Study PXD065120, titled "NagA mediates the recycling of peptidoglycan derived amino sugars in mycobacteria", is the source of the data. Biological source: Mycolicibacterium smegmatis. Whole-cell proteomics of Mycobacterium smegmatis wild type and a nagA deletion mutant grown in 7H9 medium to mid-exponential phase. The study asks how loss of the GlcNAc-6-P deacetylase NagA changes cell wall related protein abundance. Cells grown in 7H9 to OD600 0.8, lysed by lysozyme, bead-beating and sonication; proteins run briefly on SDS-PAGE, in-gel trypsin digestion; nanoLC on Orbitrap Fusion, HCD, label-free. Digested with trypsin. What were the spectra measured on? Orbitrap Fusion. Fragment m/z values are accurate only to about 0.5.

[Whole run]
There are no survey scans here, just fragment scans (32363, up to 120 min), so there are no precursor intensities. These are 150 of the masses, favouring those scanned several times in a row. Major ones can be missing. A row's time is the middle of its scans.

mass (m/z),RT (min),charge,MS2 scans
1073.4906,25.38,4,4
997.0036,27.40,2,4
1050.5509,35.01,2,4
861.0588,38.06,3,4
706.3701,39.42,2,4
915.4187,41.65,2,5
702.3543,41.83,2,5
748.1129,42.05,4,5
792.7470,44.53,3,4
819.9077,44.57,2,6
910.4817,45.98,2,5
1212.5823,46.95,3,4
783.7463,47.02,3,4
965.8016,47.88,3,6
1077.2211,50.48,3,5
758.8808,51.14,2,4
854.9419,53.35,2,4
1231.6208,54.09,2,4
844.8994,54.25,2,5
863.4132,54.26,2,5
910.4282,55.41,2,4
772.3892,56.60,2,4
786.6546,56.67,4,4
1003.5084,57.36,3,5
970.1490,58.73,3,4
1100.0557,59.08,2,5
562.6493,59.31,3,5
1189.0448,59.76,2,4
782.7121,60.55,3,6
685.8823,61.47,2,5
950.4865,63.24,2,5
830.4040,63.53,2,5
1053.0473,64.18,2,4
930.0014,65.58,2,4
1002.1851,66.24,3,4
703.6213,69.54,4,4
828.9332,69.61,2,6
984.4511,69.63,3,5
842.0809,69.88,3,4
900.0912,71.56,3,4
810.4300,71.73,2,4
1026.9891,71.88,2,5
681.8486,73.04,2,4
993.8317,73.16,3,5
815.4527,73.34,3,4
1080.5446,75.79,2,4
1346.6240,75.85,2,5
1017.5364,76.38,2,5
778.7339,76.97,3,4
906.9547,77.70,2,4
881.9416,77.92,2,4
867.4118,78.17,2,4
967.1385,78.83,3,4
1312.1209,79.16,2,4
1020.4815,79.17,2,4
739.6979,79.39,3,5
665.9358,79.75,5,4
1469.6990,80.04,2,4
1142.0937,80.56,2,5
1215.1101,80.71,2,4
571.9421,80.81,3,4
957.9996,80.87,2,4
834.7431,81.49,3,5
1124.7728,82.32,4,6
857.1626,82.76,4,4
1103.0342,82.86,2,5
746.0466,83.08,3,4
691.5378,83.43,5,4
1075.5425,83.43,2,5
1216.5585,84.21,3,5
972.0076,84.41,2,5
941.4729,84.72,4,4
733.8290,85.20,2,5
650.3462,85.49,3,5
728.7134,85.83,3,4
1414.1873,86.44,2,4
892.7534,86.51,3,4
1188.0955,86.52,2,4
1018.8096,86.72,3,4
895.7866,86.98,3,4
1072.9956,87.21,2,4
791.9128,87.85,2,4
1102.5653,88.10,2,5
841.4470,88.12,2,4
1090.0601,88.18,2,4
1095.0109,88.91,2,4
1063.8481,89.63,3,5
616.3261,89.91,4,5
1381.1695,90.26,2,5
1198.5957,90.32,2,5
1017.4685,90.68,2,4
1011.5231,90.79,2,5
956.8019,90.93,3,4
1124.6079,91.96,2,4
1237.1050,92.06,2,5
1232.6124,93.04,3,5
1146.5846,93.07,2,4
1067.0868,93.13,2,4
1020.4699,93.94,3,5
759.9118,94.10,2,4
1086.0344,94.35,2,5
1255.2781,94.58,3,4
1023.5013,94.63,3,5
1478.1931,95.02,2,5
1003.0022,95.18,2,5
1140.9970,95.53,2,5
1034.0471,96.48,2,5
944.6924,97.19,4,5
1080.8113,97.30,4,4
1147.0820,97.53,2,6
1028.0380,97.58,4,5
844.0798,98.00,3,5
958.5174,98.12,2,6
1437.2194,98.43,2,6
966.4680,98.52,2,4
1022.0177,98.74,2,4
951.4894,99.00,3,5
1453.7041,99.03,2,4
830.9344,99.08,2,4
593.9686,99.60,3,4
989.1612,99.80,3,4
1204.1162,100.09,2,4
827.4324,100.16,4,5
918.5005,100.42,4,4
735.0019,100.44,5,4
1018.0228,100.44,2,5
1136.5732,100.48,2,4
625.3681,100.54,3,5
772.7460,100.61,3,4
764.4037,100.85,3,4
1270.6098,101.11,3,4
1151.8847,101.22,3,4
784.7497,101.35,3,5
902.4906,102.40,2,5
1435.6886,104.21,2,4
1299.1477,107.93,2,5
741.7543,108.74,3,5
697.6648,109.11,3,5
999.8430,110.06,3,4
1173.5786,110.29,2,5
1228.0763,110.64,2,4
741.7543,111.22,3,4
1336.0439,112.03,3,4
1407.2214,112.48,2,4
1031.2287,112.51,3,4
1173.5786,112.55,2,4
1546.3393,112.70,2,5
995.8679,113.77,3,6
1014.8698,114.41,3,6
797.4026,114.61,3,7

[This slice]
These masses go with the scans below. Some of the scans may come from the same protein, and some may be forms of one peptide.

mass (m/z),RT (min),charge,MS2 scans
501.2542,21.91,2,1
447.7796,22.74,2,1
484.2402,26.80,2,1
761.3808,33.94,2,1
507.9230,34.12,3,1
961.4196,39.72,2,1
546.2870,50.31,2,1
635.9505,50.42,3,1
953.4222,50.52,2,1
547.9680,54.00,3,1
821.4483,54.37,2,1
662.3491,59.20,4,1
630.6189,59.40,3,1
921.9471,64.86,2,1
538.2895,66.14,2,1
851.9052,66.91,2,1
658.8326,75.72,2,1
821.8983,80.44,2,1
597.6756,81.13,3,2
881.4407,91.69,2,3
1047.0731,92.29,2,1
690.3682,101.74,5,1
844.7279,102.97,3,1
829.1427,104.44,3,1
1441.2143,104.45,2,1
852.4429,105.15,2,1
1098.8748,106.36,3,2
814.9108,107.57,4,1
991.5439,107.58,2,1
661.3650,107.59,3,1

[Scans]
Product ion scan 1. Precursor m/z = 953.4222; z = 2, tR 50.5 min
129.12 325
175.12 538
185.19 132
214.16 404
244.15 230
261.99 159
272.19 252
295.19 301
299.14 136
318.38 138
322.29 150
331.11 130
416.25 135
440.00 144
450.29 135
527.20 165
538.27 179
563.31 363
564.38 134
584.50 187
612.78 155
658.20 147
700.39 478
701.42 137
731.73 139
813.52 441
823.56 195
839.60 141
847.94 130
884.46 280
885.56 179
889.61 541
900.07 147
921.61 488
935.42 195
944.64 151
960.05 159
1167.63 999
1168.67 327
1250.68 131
Assignment: FM(+15.99)NESNPWALHGMAER
How sure: almost certain, 99%
Protein: Cobaltochelatase, CobN subunit (cobN, A0QZ17)
Peak annotations:
mz,ion
175.12,y1
295.19,b2
538.27,b4
563.31,y5
564.38,y5 iso1
584.50,y10 2+
700.39,y6
701.42,y6 iso1
813.52,y7
884.46,y8
885.56,y8 iso1
944.64,p-H2O 2+
1167.63,y10
1168.67,y10 iso1

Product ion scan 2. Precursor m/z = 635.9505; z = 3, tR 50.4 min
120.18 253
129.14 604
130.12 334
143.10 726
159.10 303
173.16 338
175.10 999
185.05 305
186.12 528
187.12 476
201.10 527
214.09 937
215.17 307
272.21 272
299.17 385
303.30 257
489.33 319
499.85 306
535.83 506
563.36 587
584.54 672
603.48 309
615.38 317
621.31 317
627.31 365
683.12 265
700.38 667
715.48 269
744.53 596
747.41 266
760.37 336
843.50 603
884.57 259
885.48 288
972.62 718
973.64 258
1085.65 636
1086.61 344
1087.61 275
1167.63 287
The same neutral mass as scan 1, in a different charge state and at about the same time. The peaks in common include that scan's y1, y5, y6, y8, y10 and y10 2+.
Assignment: FM(+15.99)NESNPWALHGMAER
How sure: highly likely, 90%
Protein: Cobaltochelatase, CobN subunit (cobN, A0QZ17)
Peak annotations:
mz,ion
120.18,F immonium
159.10,W immonium
175.10,y1
535.83,y9 2+
563.36,y5
584.54,y10 2+
700.38,y6
884.57,y8
1167.63,y10

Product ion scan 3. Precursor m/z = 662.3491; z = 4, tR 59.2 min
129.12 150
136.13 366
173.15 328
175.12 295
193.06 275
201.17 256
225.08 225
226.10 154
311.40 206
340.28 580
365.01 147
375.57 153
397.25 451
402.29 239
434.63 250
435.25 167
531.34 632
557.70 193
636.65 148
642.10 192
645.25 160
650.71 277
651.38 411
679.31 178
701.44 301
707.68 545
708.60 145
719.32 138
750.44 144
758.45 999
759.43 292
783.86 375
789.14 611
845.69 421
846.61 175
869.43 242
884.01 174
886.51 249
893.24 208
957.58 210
Assignment: HSTAPQGAALQTHIYLAQGGLENLR
How sure: almost certain, 99%
Protein: Cobaltochelatase, CobN subunit (cobN, A0QZ17)
Peak annotations:
mz,ion
136.13,Y immonium
175.12,y1
225.08,b2
340.28,b7 2+
397.25,b4
402.29,y3
531.34,y4
642.10,b13-H2O 2+
679.31,b7
701.44,y6
707.68,b14 2+
750.44,b8
758.45,y7
759.43,y7 iso1
789.14,b15 2+
845.69,b16 2+
869.43,y8-NH3
886.51,y8
957.58,y9

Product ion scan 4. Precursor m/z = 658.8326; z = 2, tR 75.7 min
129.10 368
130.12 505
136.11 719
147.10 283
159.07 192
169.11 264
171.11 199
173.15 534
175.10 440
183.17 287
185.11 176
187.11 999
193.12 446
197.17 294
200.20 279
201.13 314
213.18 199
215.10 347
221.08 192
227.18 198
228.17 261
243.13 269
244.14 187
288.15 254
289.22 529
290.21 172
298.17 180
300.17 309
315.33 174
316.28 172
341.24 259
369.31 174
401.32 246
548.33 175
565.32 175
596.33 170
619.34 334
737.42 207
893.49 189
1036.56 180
Assignment: not identified

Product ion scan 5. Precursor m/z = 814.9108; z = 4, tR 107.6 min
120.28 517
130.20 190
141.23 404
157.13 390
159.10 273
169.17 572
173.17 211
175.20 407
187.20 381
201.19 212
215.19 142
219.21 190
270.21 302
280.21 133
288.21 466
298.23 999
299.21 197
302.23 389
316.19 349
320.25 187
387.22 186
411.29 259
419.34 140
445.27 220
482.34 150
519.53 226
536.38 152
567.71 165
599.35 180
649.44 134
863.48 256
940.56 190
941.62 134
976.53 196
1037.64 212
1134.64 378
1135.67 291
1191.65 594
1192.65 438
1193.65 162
Assignment: EWFATLPAELADAVVEHWGPPPGHLFVDR
How sure: highly likely, 90%
Protein: Cobaltochelatase, CobN subunit (cobN, A0QZ17)
Peak annotations:
mz,ion
120.28,F immonium
157.13,y1-H2O
159.10,W immonium
175.20,y1
288.21,a2
298.23,b2-H2O
316.19,b2
445.27,b3-H2O
519.53,y9 2+
536.38,y4
649.44,y5
940.56,y8
941.62,y8 iso1
1037.64,y9
1134.64,y10
1135.67,y10 iso1
1191.65,y11
1192.65,y11 iso1

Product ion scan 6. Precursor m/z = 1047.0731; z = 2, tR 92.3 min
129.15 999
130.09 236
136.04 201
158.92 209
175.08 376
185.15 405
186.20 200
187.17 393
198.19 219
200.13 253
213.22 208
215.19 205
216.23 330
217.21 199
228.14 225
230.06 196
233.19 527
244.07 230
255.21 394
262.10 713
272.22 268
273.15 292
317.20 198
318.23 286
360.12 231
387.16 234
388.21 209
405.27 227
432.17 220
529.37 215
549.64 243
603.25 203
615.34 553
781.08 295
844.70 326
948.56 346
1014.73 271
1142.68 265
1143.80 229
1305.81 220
Assignment: IFGSKPGTYGAGLLQLIDSR
How sure: almost certain, 99%
Protein: Cobaltochelatase, CobN subunit (cobN, A0QZ17)
Peak annotations:
mz,ion
136.04,Y immonium
175.08,y1
233.19,a2
244.07,y2-H2O or b2-NH3
262.10,y2
318.23,b3
360.12,y3-NH3
387.16,b4-H2O
405.27,b4
603.25,y5
781.08,y15 2+
844.70,y7
1014.73,y9
1142.68,y11
1143.80,y11 iso1
1305.81,y12

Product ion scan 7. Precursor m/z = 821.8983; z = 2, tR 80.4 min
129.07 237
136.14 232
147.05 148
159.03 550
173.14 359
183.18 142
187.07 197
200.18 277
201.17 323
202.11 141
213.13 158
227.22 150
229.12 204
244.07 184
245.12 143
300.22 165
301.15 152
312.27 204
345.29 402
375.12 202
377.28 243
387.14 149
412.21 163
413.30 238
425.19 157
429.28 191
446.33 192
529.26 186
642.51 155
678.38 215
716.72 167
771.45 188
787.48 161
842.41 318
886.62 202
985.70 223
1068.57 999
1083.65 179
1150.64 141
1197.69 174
Assignment: GMWAEPEPATLDGLR
How sure: highly likely, 90%
Protein: Cobaltochelatase, CobN subunit (cobN, A0QZ17)
Peak annotations:
mz,ion
159.03,W immonium
345.29,y3
375.12,b3
446.33,b4
842.41,y8
1068.57,y10
1197.69,y11

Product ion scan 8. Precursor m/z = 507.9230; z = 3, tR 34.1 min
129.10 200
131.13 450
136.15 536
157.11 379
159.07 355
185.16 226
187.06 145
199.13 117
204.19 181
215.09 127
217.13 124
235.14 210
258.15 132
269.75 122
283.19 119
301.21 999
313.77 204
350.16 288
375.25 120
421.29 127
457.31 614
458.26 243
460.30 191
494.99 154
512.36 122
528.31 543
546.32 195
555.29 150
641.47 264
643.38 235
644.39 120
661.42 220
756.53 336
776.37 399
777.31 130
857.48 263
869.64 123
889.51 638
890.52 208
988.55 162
Assignment: LAGEYVLDDENRK
How sure: almost certain, 99%
Protein: Cobaltochelatase, CobN subunit (cobN, A0QZ17)
Peak annotations:
mz,ion
129.10,y1-H2O
136.15,Y immonium
157.11,a2
185.16,b2
494.99,y8 2+
528.31,y4-H2O
546.32,y4
643.38,y5-H2O
644.39,y5-H2O iso1
661.42,y5
776.37,y6
777.31,y6 iso1
889.51,y7
890.52,y7 iso1
988.55,y8

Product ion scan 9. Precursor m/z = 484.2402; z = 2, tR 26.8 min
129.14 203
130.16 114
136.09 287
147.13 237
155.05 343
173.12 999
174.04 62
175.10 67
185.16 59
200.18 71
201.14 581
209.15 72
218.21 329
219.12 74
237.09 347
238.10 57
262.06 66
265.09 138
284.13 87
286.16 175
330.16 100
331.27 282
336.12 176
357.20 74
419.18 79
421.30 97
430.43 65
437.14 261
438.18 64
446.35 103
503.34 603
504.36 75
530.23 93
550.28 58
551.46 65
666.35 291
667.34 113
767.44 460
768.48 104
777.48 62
Assignment: AETYGDIAK
How sure: almost certain, 99%
Protein: Cobaltochelatase, CobN subunit (cobN, A0QZ17)
Peak annotations:
mz,ion
129.14,y1-H2O
136.09,Y immonium
147.13,y1
173.12,a2
200.18,y2-H2O
201.14,b2
218.21,y2
284.13,b3-H2O
331.27,y3
446.35,y4
503.34,y5
666.35,y6
667.34,y6 iso1
767.44,y7
768.48,y7 iso1

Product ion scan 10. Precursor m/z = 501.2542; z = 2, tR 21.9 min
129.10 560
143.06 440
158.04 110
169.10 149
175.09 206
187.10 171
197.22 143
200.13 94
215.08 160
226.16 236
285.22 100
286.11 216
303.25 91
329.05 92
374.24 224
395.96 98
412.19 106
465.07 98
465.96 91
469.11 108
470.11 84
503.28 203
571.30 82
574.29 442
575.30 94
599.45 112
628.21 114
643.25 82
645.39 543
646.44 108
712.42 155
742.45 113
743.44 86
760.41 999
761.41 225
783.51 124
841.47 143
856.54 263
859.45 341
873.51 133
Assignment: AAVDAAEAGAR
How sure: almost certain, 99%
Protein: Cobaltochelatase, CobN subunit (cobN, A0QZ17)
Peak annotations:
mz,ion
143.06,b2
175.09,y1
285.22,y3-H2O
303.25,y3
374.24,y4
503.28,y5
574.29,y6
575.30,y6 iso1
628.21,b7
645.39,y7
646.44,y7 iso1
760.41,y8
761.41,y8 iso1
841.47,y9-H2O
859.45,y9

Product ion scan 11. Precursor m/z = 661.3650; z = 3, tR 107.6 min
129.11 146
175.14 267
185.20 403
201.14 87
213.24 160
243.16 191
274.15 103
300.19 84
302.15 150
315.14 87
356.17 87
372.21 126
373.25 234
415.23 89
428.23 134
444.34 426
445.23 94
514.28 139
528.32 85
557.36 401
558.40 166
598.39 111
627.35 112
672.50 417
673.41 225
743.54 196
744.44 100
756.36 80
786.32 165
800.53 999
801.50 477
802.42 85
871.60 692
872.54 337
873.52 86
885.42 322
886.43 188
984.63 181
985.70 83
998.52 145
Assignment: LVDGELEELLAGADIAVVR
How sure: almost certain, 99%
Protein: Cobaltochelatase, CobN subunit (cobN, A0QZ17)
Peak annotations:
mz,ion
175.14,y1
185.20,a2
213.24,b2
274.15,y2
300.19,a3
372.21,y7 2+
373.25,y3
444.34,y4
445.23,y4 iso1
514.28,b5
557.36,y5
558.40,y5 iso1
627.35,b6
672.50,y6
673.41,y6 iso1
743.54,y7
744.44,y7 iso1
756.36,b7
800.53,y8
801.50,y8 iso1
871.60,y9
872.54,y9 iso1
885.42,b8
886.43,b8 iso1
984.63,y10
985.70,y10 iso1
998.52,b9

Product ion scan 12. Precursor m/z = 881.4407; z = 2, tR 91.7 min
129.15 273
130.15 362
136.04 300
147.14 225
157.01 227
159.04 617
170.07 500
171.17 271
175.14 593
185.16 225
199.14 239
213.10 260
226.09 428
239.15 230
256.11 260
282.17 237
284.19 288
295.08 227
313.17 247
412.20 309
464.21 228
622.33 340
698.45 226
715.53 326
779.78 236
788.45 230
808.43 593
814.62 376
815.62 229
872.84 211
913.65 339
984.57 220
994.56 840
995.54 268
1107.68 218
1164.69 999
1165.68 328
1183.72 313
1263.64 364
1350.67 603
Assignment: WPQSVGLSVWGTSAMR
How sure: almost certain, 99%
Protein: Cobaltochelatase, CobN subunit (cobN, A0QZ17)
Peak annotations:
mz,ion
175.14,y1
256.11,a2
284.19,b2
412.20,b3
464.21,y4
622.33,y6
788.45,y15 2+
808.43,y7
994.56,y9
995.54,y9 iso1
1107.68,y10
1164.69,y11
1165.68,y11 iso1
1263.64,y12
1350.67,y13

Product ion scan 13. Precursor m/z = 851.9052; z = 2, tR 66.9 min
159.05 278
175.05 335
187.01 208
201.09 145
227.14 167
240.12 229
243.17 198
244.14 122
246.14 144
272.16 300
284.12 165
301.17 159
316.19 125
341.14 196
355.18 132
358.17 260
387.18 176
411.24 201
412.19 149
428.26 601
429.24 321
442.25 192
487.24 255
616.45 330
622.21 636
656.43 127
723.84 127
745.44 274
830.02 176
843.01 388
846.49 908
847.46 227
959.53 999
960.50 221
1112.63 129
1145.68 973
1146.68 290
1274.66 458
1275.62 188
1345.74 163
Assignment: GGQDAEWLTEEQLAR
How sure: almost certain, 99%
Protein: Cobaltochelatase, CobN subunit (cobN, A0QZ17)
Peak annotations:
mz,ion
159.05,W immonium
175.05,y1
243.17,b3
246.14,y2
341.14,b4-NH3
358.17,b4
411.24,b5-H2O
487.24,y4
616.45,y5
745.44,y6
843.01,p-H2O 2+
846.49,y7
847.46,y7 iso1
959.53,y8
960.50,y8 iso1
1145.68,y9
1146.68,y9 iso1
1274.66,y10
1275.62,y10 iso1
1345.74,y11

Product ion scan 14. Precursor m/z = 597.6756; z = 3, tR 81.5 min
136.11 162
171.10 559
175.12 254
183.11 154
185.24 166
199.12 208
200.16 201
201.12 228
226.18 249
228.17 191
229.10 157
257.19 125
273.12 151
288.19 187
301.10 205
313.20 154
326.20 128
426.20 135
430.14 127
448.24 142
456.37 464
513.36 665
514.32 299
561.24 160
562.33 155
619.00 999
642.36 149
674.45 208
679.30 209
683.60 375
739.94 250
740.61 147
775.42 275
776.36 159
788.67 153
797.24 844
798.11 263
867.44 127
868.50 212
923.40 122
Assignment: VVNLEPIDLAELGRPR
How sure: almost certain, 99%
Protein: Cobaltochelatase, CobN subunit (cobN, A0QZ17)
Peak annotations:
mz,ion
171.10,a2
175.12,y1
199.12,b2
313.20,b3
426.20,b4
456.37,y8 2+
513.36,y9 2+
619.00,y11 2+
683.60,y12 2+
739.94,y13 2+
797.24,y14 2+

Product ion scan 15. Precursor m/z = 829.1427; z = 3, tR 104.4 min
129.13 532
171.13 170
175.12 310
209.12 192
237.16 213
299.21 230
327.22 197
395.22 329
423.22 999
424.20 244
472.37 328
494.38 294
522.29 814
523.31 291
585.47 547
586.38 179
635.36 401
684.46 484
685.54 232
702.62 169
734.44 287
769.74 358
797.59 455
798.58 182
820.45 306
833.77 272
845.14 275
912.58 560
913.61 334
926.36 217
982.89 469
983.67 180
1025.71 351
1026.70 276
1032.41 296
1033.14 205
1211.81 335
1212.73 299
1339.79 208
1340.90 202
Assignment: DGLHVLGQKPTGAGELDLVLAILR
How sure: almost certain, 99%
Protein: Cobaltochelatase, CobN subunit (cobN, A0QZ17)
Peak annotations:
mz,ion
175.12,y1
237.16,y4 2+
395.22,a4
423.22,b4
424.20,b4 iso1
472.37,y4
494.38,a5
522.29,b5
585.47,y5
586.38,y5 iso1
635.36,b6
684.46,y6
685.54,y6 iso1
734.44,y21 3+
769.74,y15 2+
797.59,y7
798.58,y7 iso1
820.45,b8
833.77,y16 2+
845.14,b17 2+
912.58,y8
913.61,y8 iso1
926.36,y18 2+
982.89,y19 2+
1025.71,y9
1026.70,y9 iso1
1032.41,y20 2+
1211.81,y11
1212.73,y11 iso1
1339.79,y13
1340.90,y13 iso1

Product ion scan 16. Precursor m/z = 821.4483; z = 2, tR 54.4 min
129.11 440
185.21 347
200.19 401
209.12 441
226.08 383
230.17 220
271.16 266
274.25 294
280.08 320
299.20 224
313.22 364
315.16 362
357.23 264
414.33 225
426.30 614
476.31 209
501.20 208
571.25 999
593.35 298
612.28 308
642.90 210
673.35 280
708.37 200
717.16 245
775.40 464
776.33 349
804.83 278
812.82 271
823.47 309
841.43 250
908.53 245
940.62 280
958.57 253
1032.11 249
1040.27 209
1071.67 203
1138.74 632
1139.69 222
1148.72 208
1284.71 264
Assignment: AHATLVDHLIPPMAR
How sure: almost certain, 98%
Protein: Cobaltochelatase, CobN subunit (cobN, A0QZ17)
Peak annotations:
mz,ion
209.12,b2
280.08,b3
476.31,b5-H2O
571.25,y5
593.35,b6
708.37,b7
940.62,b9-H2O
958.57,b9
1071.67,b10
1148.72,y10

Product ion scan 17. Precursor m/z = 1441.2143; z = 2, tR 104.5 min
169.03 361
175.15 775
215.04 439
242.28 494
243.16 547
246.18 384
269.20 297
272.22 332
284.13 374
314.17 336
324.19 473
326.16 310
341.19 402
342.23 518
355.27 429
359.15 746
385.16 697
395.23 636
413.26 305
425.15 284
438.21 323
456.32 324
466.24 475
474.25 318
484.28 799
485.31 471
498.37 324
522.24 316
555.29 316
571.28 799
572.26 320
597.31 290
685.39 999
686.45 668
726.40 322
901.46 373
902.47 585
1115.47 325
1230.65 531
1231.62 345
Assignment: ELVAALQETGWDPAAVDTITDNPDIAR
How sure: almost certain, 99%
Protein: Cobaltochelatase, CobN subunit (cobN, A0QZ17)
Peak annotations:
mz,ion
175.15,y1
215.04,a2
243.16,b2
246.18,y2
314.17,a3
324.19,b3-H2O
341.19,y3-H2O
342.23,b3
359.15,y3
395.23,b4-H2O
413.26,b4
456.32,a5 or y4-H2O
466.24,b5-H2O
474.25,y4
484.28,b5
571.28,y5
572.26,y5 iso1
597.31,b6
685.39,y6
901.46,y8
1115.47,y10
1230.65,y11
1231.62,y11 iso1

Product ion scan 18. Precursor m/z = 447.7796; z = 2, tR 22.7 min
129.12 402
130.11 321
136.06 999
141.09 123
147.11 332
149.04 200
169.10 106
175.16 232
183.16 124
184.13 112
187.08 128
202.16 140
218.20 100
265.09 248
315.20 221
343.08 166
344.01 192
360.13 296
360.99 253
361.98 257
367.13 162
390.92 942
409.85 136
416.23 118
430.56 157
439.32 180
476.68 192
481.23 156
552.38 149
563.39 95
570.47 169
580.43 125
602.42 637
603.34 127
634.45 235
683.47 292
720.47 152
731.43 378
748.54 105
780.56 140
Assignment: NPIRVPAK
How sure: almost certain, 99%
Protein: Cobaltochelatase, CobN subunit (cobN, A0QZ17)
Peak annotations:
mz,ion
129.12,y1-H2O
147.11,y1
218.20,y2
315.20,y3
390.92,y7 2+
481.23,b4
552.38,a5 or y5-H2O
563.39,b5-NH3
570.47,y5
580.43,b5
683.47,y6
720.47,a7
731.43,b7-NH3
748.54,b7
780.56,y7

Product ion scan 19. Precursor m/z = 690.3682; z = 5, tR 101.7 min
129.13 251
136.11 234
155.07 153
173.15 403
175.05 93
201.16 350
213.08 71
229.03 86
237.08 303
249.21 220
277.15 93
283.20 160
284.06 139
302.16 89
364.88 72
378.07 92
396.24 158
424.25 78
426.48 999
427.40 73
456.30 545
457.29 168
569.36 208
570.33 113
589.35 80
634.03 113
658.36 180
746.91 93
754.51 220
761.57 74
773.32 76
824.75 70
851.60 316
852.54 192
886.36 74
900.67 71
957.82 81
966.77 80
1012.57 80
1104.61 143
Assignment: AETYGDIAKLEQLLDEHANVSALDPGKLPAIR
How sure: highly likely, 90%
Protein: Cobaltochelatase, CobN subunit (cobN, A0QZ17)
Peak annotations:
mz,ion
136.11,Y immonium
173.15,a2
175.05,y1
201.16,b2
302.16,b3
378.07,y7 2+
426.48,y8 2+
456.30,y4
457.29,y4 iso1
569.36,y5
754.51,y7
761.57,y15 2+
773.32,b14 2+
851.60,y8
852.54,y8 iso1
966.77,y9

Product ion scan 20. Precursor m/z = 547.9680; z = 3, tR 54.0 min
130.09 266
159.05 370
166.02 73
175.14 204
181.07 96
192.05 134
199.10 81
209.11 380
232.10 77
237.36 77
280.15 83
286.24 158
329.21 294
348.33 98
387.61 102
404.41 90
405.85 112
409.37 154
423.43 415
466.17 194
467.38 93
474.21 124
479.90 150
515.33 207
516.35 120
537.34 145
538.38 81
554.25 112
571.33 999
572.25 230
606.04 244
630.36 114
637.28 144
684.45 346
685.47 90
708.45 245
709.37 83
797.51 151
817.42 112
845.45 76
Same neutral mass as scan 16, at another charge and at about the same time. The peaks in common include scan 16's b2, b3 and y5.
Assignment: AHATLVDHLIPPMAR
How sure: almost certain, 99%
Protein: Cobaltochelatase, CobN subunit (cobN, A0QZ17)
Peak annotations:
mz,ion
175.14,y1
181.07,a2
209.11,b2
280.15,b3
286.24,y5 2+
423.43,b8 2+
474.21,y4
479.90,b9 2+
554.25,y5-NH3
571.33,y5
572.25,y5 iso1
684.45,y6
685.47,y6 iso1
708.45,b7 or y13-H2O 2+
797.51,y7
845.45,b8

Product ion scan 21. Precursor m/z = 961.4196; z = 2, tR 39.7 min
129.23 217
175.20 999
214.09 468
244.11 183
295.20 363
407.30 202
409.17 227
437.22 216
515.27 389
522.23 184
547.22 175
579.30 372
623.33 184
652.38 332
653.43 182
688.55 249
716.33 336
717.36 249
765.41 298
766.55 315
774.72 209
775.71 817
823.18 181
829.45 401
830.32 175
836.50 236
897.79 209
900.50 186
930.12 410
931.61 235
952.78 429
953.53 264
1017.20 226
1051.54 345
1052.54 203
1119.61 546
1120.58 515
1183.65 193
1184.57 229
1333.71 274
Against scan 1, the neutral mass is about 15.99 Da heavier. Shared peaks include that scan's b2 and y1. Moved by the same mass: that scan's y5 to 579.30, y6 to 716.33, y7 to 829.45, y8 to 900.50, y10 to 1183.65.
Assignment: FM(+15.99)NESNPWALHGM(+15.99)AER
How sure: almost certain, 99%
Protein: Cobaltochelatase, CobN subunit (cobN, A0QZ17)
Peak annotations:
mz,ion
175.20,y1
295.20,b2
409.17,b3
522.23,y4
579.30,y5
716.33,y6
829.45,y7
830.32,y7 iso1
836.50,b7
900.50,y8
952.78,p-H2O 2+
1183.65,y10

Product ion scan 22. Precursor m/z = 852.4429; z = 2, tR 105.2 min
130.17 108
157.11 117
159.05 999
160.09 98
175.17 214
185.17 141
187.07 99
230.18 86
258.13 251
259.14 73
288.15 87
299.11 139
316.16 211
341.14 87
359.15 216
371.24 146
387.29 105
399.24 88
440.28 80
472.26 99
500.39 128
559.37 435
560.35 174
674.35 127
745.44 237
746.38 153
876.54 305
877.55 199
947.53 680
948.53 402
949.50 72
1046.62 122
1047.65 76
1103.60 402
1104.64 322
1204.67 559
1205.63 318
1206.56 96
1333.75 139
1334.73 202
Assignment: LAWETGVAMADSLLAR
How sure: almost certain, 99%
Protein: Cobaltochelatase, CobN subunit (cobN, A0QZ17)
Peak annotations:
mz,ion
157.11,y1-H2O or a2
159.05,W immonium
175.17,y1
185.17,b2
359.15,y3
371.24,b3
472.26,y4 or a4
500.39,b4
559.37,y5
560.35,y5 iso1
674.35,y6
745.44,y7
876.54,y8
877.55,y8 iso1
947.53,y9
948.53,y9 iso1
1046.62,y10
1047.65,y10 iso1
1103.60,y11
1104.64,y11 iso1
1204.67,y12
1205.63,y12 iso1
1333.75,y13

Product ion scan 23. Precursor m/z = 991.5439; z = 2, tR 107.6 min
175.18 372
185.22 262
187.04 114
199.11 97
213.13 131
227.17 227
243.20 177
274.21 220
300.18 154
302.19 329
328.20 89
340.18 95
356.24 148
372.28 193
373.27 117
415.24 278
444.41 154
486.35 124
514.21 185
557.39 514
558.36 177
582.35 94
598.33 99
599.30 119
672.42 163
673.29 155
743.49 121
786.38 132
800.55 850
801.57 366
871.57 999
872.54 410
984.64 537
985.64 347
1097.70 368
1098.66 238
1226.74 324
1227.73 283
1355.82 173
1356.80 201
The same neutral mass as scan 11, at another charge and at about the same time. Shared peaks include scan 11's y3, y4, y5, y6, y7, y8, y9 and y10.
Assignment: LVDGELEELLAGADIAVVR
How sure: almost certain, 99%
Protein: Cobaltochelatase, CobN subunit (cobN, A0QZ17)
Peak annotations:
mz,ion
175.18,y1
185.22,a2
213.13,b2
274.21,y2
300.18,a3
328.20,b3
356.24,y3-NH3
373.27,y3
444.41,y4
486.35,a5
514.21,b5
557.39,y5
558.36,y5 iso1
599.30,a6
672.42,y6
743.49,y7
800.55,y8
801.57,y8 iso1
871.57,y9
872.54,y9 iso1
984.64,y10
985.64,y10 iso1
1097.70,y11
1098.66,y11 iso1
1226.74,y12
1227.73,y12 iso1
1355.82,y13

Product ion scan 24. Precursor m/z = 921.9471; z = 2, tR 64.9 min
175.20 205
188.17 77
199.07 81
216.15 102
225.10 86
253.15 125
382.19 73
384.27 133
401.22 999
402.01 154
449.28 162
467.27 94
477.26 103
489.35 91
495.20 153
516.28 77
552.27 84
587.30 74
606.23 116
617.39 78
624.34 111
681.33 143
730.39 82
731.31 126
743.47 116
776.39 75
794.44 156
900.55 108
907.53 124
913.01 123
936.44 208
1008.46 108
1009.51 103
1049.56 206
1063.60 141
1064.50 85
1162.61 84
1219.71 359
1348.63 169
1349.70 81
Assignment: EIDHEGLISYVADPER
How sure: almost certain, 99%
Protein: Cobaltochelatase, CobN subunit (cobN, A0QZ17)
Peak annotations:
mz,ion
175.20,y1
225.10,b2-H2O
384.27,y3-NH3
401.22,y3
467.27,a4
477.26,b4-H2O
495.20,b4
516.28,y4
587.30,y5
606.23,b5-H2O
624.34,b5
681.33,b6
743.47,y13 2+
776.39,b7-H2O
794.44,b7
907.53,b8
913.01,p-H2O 2+
936.44,y8
1049.56,y9
1162.61,y10
1219.71,y11
1348.63,y12
1349.70,y12 iso1

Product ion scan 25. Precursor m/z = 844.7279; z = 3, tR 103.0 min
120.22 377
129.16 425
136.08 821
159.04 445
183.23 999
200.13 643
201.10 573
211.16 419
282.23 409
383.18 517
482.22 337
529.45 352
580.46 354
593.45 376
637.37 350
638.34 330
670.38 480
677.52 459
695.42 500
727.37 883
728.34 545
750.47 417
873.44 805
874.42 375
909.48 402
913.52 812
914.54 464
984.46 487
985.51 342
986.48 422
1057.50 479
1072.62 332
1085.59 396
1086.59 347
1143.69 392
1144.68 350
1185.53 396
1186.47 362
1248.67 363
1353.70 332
Assignment: NWRDDADLAQVYTAWGGFAYGR
How sure: highly likely, 90%
Protein: Cobaltochelatase, CobN subunit (cobN, A0QZ17)
Peak annotations:
mz,ion
120.22,F immonium
136.08,Y immonium
159.04,W immonium
529.45,b9 2+
593.45,b10 2+
670.38,y6
727.37,y7
728.34,y7 iso1
873.44,b7
874.42,b7 iso1
913.52,y8
914.54,y8 iso1
984.46,y9
985.51,y9 iso1
986.48,b8
1057.50,b9
1085.59,y10
1086.59,y10 iso1
1185.53,b10
1186.47,b10 iso1
1248.67,y11

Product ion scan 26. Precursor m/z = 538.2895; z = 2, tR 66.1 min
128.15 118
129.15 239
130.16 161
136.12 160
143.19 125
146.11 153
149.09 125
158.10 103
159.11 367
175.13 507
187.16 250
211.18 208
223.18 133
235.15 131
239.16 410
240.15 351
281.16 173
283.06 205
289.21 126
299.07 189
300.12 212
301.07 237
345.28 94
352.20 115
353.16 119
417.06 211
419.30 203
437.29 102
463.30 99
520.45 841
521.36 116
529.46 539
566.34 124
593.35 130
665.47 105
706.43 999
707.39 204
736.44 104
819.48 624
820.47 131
Assignment: QQIWTLMR
How sure: almost certain, 99%
Protein: Cobaltochelatase, CobN subunit (cobN, A0QZ17)
Peak annotations:
mz,ion
158.10,y1-NH3
159.11,W immonium
175.13,y1
239.16,b2-H2O
289.21,y2-NH3
352.20,b3-H2O
353.16,b3-NH3
419.30,y3
520.45,y4
521.36,y4 iso1
529.46,p-H2O 2+
706.43,y5
707.39,y5 iso1
819.48,y6
820.47,y6 iso1

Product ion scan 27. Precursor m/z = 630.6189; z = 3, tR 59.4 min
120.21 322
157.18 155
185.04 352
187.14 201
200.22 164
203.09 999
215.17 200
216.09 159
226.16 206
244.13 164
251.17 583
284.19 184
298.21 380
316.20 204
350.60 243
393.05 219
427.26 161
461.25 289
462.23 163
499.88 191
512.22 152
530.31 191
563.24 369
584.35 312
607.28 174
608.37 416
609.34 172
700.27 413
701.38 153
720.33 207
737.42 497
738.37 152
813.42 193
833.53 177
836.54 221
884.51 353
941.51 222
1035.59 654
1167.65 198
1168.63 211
Against scan 2, this peptide measures about 15.99 Da lighter. Shared peaks include that scan's y5, y6, y8, y10 and y10 2+.
Assignment: FMNESNPWALHGMAER
How sure: highly likely, 90%
Protein: Cobaltochelatase, CobN subunit (cobN, A0QZ17)
Peak annotations:
mz,ion
120.21,F immonium
157.18,y1-H2O
251.17,a2
350.60,y6 2+
393.05,b3
530.31,b9-H2O 2+
563.24,y5
584.35,y10 2+
700.27,y6
701.38,y6 iso1
813.42,y7
884.51,y8
1167.65,y10

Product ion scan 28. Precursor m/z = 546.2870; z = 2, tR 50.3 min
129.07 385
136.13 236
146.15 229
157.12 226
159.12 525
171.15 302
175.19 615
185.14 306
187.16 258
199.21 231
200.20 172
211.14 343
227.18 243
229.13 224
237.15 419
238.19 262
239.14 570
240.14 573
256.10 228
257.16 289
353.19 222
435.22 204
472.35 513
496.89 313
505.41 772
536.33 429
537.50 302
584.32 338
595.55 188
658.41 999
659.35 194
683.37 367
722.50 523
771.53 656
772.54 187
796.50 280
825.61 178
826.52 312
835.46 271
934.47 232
Against scan 26, the neutral mass is about 16.00 Da heavier. The peaks in common include scan 26's y1. Moved by the same mass: that scan's y3 to 435.22, y4 to 536.33, y5 to 722.50, y6 to 835.46.
Assignment: QQIWTLM(+15.99)R
How sure: almost certain, 99%
Protein: Cobaltochelatase, CobN subunit (cobN, A0QZ17)
Peak annotations:
mz,ion
157.12,y1-H2O
159.12,W immonium
175.19,y1
229.13,a2
239.14,b2-H2O
240.14,b2-NH3
257.16,b2
353.19,b3-NH3
435.22,y3
536.33,y4
722.50,y5
835.46,y6

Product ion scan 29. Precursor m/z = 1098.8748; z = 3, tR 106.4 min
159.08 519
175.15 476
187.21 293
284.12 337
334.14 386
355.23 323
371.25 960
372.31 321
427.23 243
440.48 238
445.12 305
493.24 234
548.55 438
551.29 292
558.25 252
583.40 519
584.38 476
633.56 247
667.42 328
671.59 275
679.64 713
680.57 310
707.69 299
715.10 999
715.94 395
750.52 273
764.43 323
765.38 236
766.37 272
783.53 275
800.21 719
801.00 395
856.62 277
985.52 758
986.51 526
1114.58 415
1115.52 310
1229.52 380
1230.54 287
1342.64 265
Assignment: DAFPHVVTM(+15.99)LDDAVALVAALDEPAEHNYVR
How sure: almost certain, 99%
Protein: Cobaltochelatase, CobN subunit (cobN, A0QZ17)
Peak annotations:
mz,ion
159.08,a2
175.15,y1
187.21,b2
334.14,b3
493.24,y8 2+
551.29,y4
558.25,y9 2+
667.42,b6
679.64,b12 2+
707.69,y12 2+
715.10,b13 2+
764.43,b14 2+
766.37,b7
800.21,b15 2+
856.62,b16 2+
985.52,y8
986.51,y8 iso1
1114.58,y9
1115.52,y9 iso1
1229.52,y10
1230.54,y10 iso1
1342.64,y11

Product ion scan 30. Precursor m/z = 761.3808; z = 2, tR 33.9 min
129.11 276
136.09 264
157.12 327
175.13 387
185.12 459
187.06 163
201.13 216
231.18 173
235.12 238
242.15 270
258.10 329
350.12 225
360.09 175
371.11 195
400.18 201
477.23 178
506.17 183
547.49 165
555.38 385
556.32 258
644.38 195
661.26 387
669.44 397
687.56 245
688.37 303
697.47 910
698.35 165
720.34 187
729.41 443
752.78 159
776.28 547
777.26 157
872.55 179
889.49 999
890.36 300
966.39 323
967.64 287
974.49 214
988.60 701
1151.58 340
Same neutral mass as scan 8, at another charge and at about the same time. Shared peaks include that scan's b2, y5, y6, y7 and y8.
Assignment: LAGEYVLDDENRK
How sure: almost certain, 99%
Protein: Cobaltochelatase, CobN subunit (cobN, A0QZ17)
Peak annotations:
mz,ion
129.11,y1-H2O
136.09,Y immonium
157.12,a2
185.12,b2
242.15,b3
371.11,b4
400.18,y3-NH3
506.17,a5
644.38,y5-NH3
661.26,y5
669.44,y11 2+
688.37,b12 2+
776.28,y6
777.26,y6 iso1
872.55,y7-NH3
889.49,y7
890.36,y7 iso1
988.60,y8
1151.58,y9

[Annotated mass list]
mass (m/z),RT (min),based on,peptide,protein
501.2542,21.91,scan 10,AAVDAAEAGAR,cobN
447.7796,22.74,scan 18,NPIRVPAK,cobN
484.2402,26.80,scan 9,AETYGDIAK,cobN
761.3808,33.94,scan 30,LAGEYVLDDENRK,cobN
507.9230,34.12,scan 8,LAGEYVLDDENRK,cobN
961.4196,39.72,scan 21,FM(+15.99)NESNPWALHGM(+15.99)AER,cobN
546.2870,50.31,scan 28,QQIWTLM(+15.99)R,cobN
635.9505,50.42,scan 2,FM(+15.99)NESNPWALHGMAER,cobN
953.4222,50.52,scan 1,FM(+15.99)NESNPWALHGMAER,cobN
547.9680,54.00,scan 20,AHATLVDHLIPPMAR,cobN
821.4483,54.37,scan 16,AHATLVDHLIPPMAR,cobN
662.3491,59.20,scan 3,HSTAPQGAALQTHIYLAQGGLENLR,cobN
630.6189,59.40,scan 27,FMNESNPWALHGMAER,cobN
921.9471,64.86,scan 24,EIDHEGLISYVADPER,cobN
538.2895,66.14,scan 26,QQIWTLMR,cobN
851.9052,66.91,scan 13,GGQDAEWLTEEQLAR,cobN
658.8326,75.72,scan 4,not assigned,-
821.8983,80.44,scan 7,GMWAEPEPATLDGLR,cobN
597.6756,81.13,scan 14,VVNLEPIDLAELGRPR,cobN
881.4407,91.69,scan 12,WPQSVGLSVWGTSAMR,cobN
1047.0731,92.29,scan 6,IFGSKPGTYGAGLLQLIDSR,cobN
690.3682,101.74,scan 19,AETYGDIAKLEQLLDEHANVSALDPGKLPAIR,cobN
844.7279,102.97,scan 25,NWRDDADLAQVYTAWGGFAYGR,cobN
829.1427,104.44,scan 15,DGLHVLGQKPTGAGELDLVLAILR,cobN
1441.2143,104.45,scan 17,ELVAALQETGWDPAAVDTITDNPDIAR,cobN
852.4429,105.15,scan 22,LAWETGVAMADSLLAR,cobN
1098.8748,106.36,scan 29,DAFPHVVTM(+15.99)LDDAVALVAALDEPAEHNYVR,cobN
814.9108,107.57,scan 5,EWFATLPAELADAVVEHWGPPPGHLFVDR,cobN
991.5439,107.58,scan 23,LVDGELEELLAGADIAVVR,cobN
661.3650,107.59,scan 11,LVDGELEELLAGADIAVVR,cobN

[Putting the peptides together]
- Scans 1, 2, 3, 5, 6, 7, 8, 9, 10, 11, 12, 13, 14, 15, 16, 17, 18, 19, 20, 21, 22, 23, 24, 25, 26, 27, 28, 29 and 30: 22 peptides of Cobaltochelatase, CobN subunit (cobN, A0QZ17). These scans cover residues 42-60, 98-122, 308-323, 412-434, 438-466, 586-640, 680-703, 732-769, 835-850, 858-873, 899-914, 927-956, 976-1017, 1149-1177 and 1185-1199 of its 1211 residues.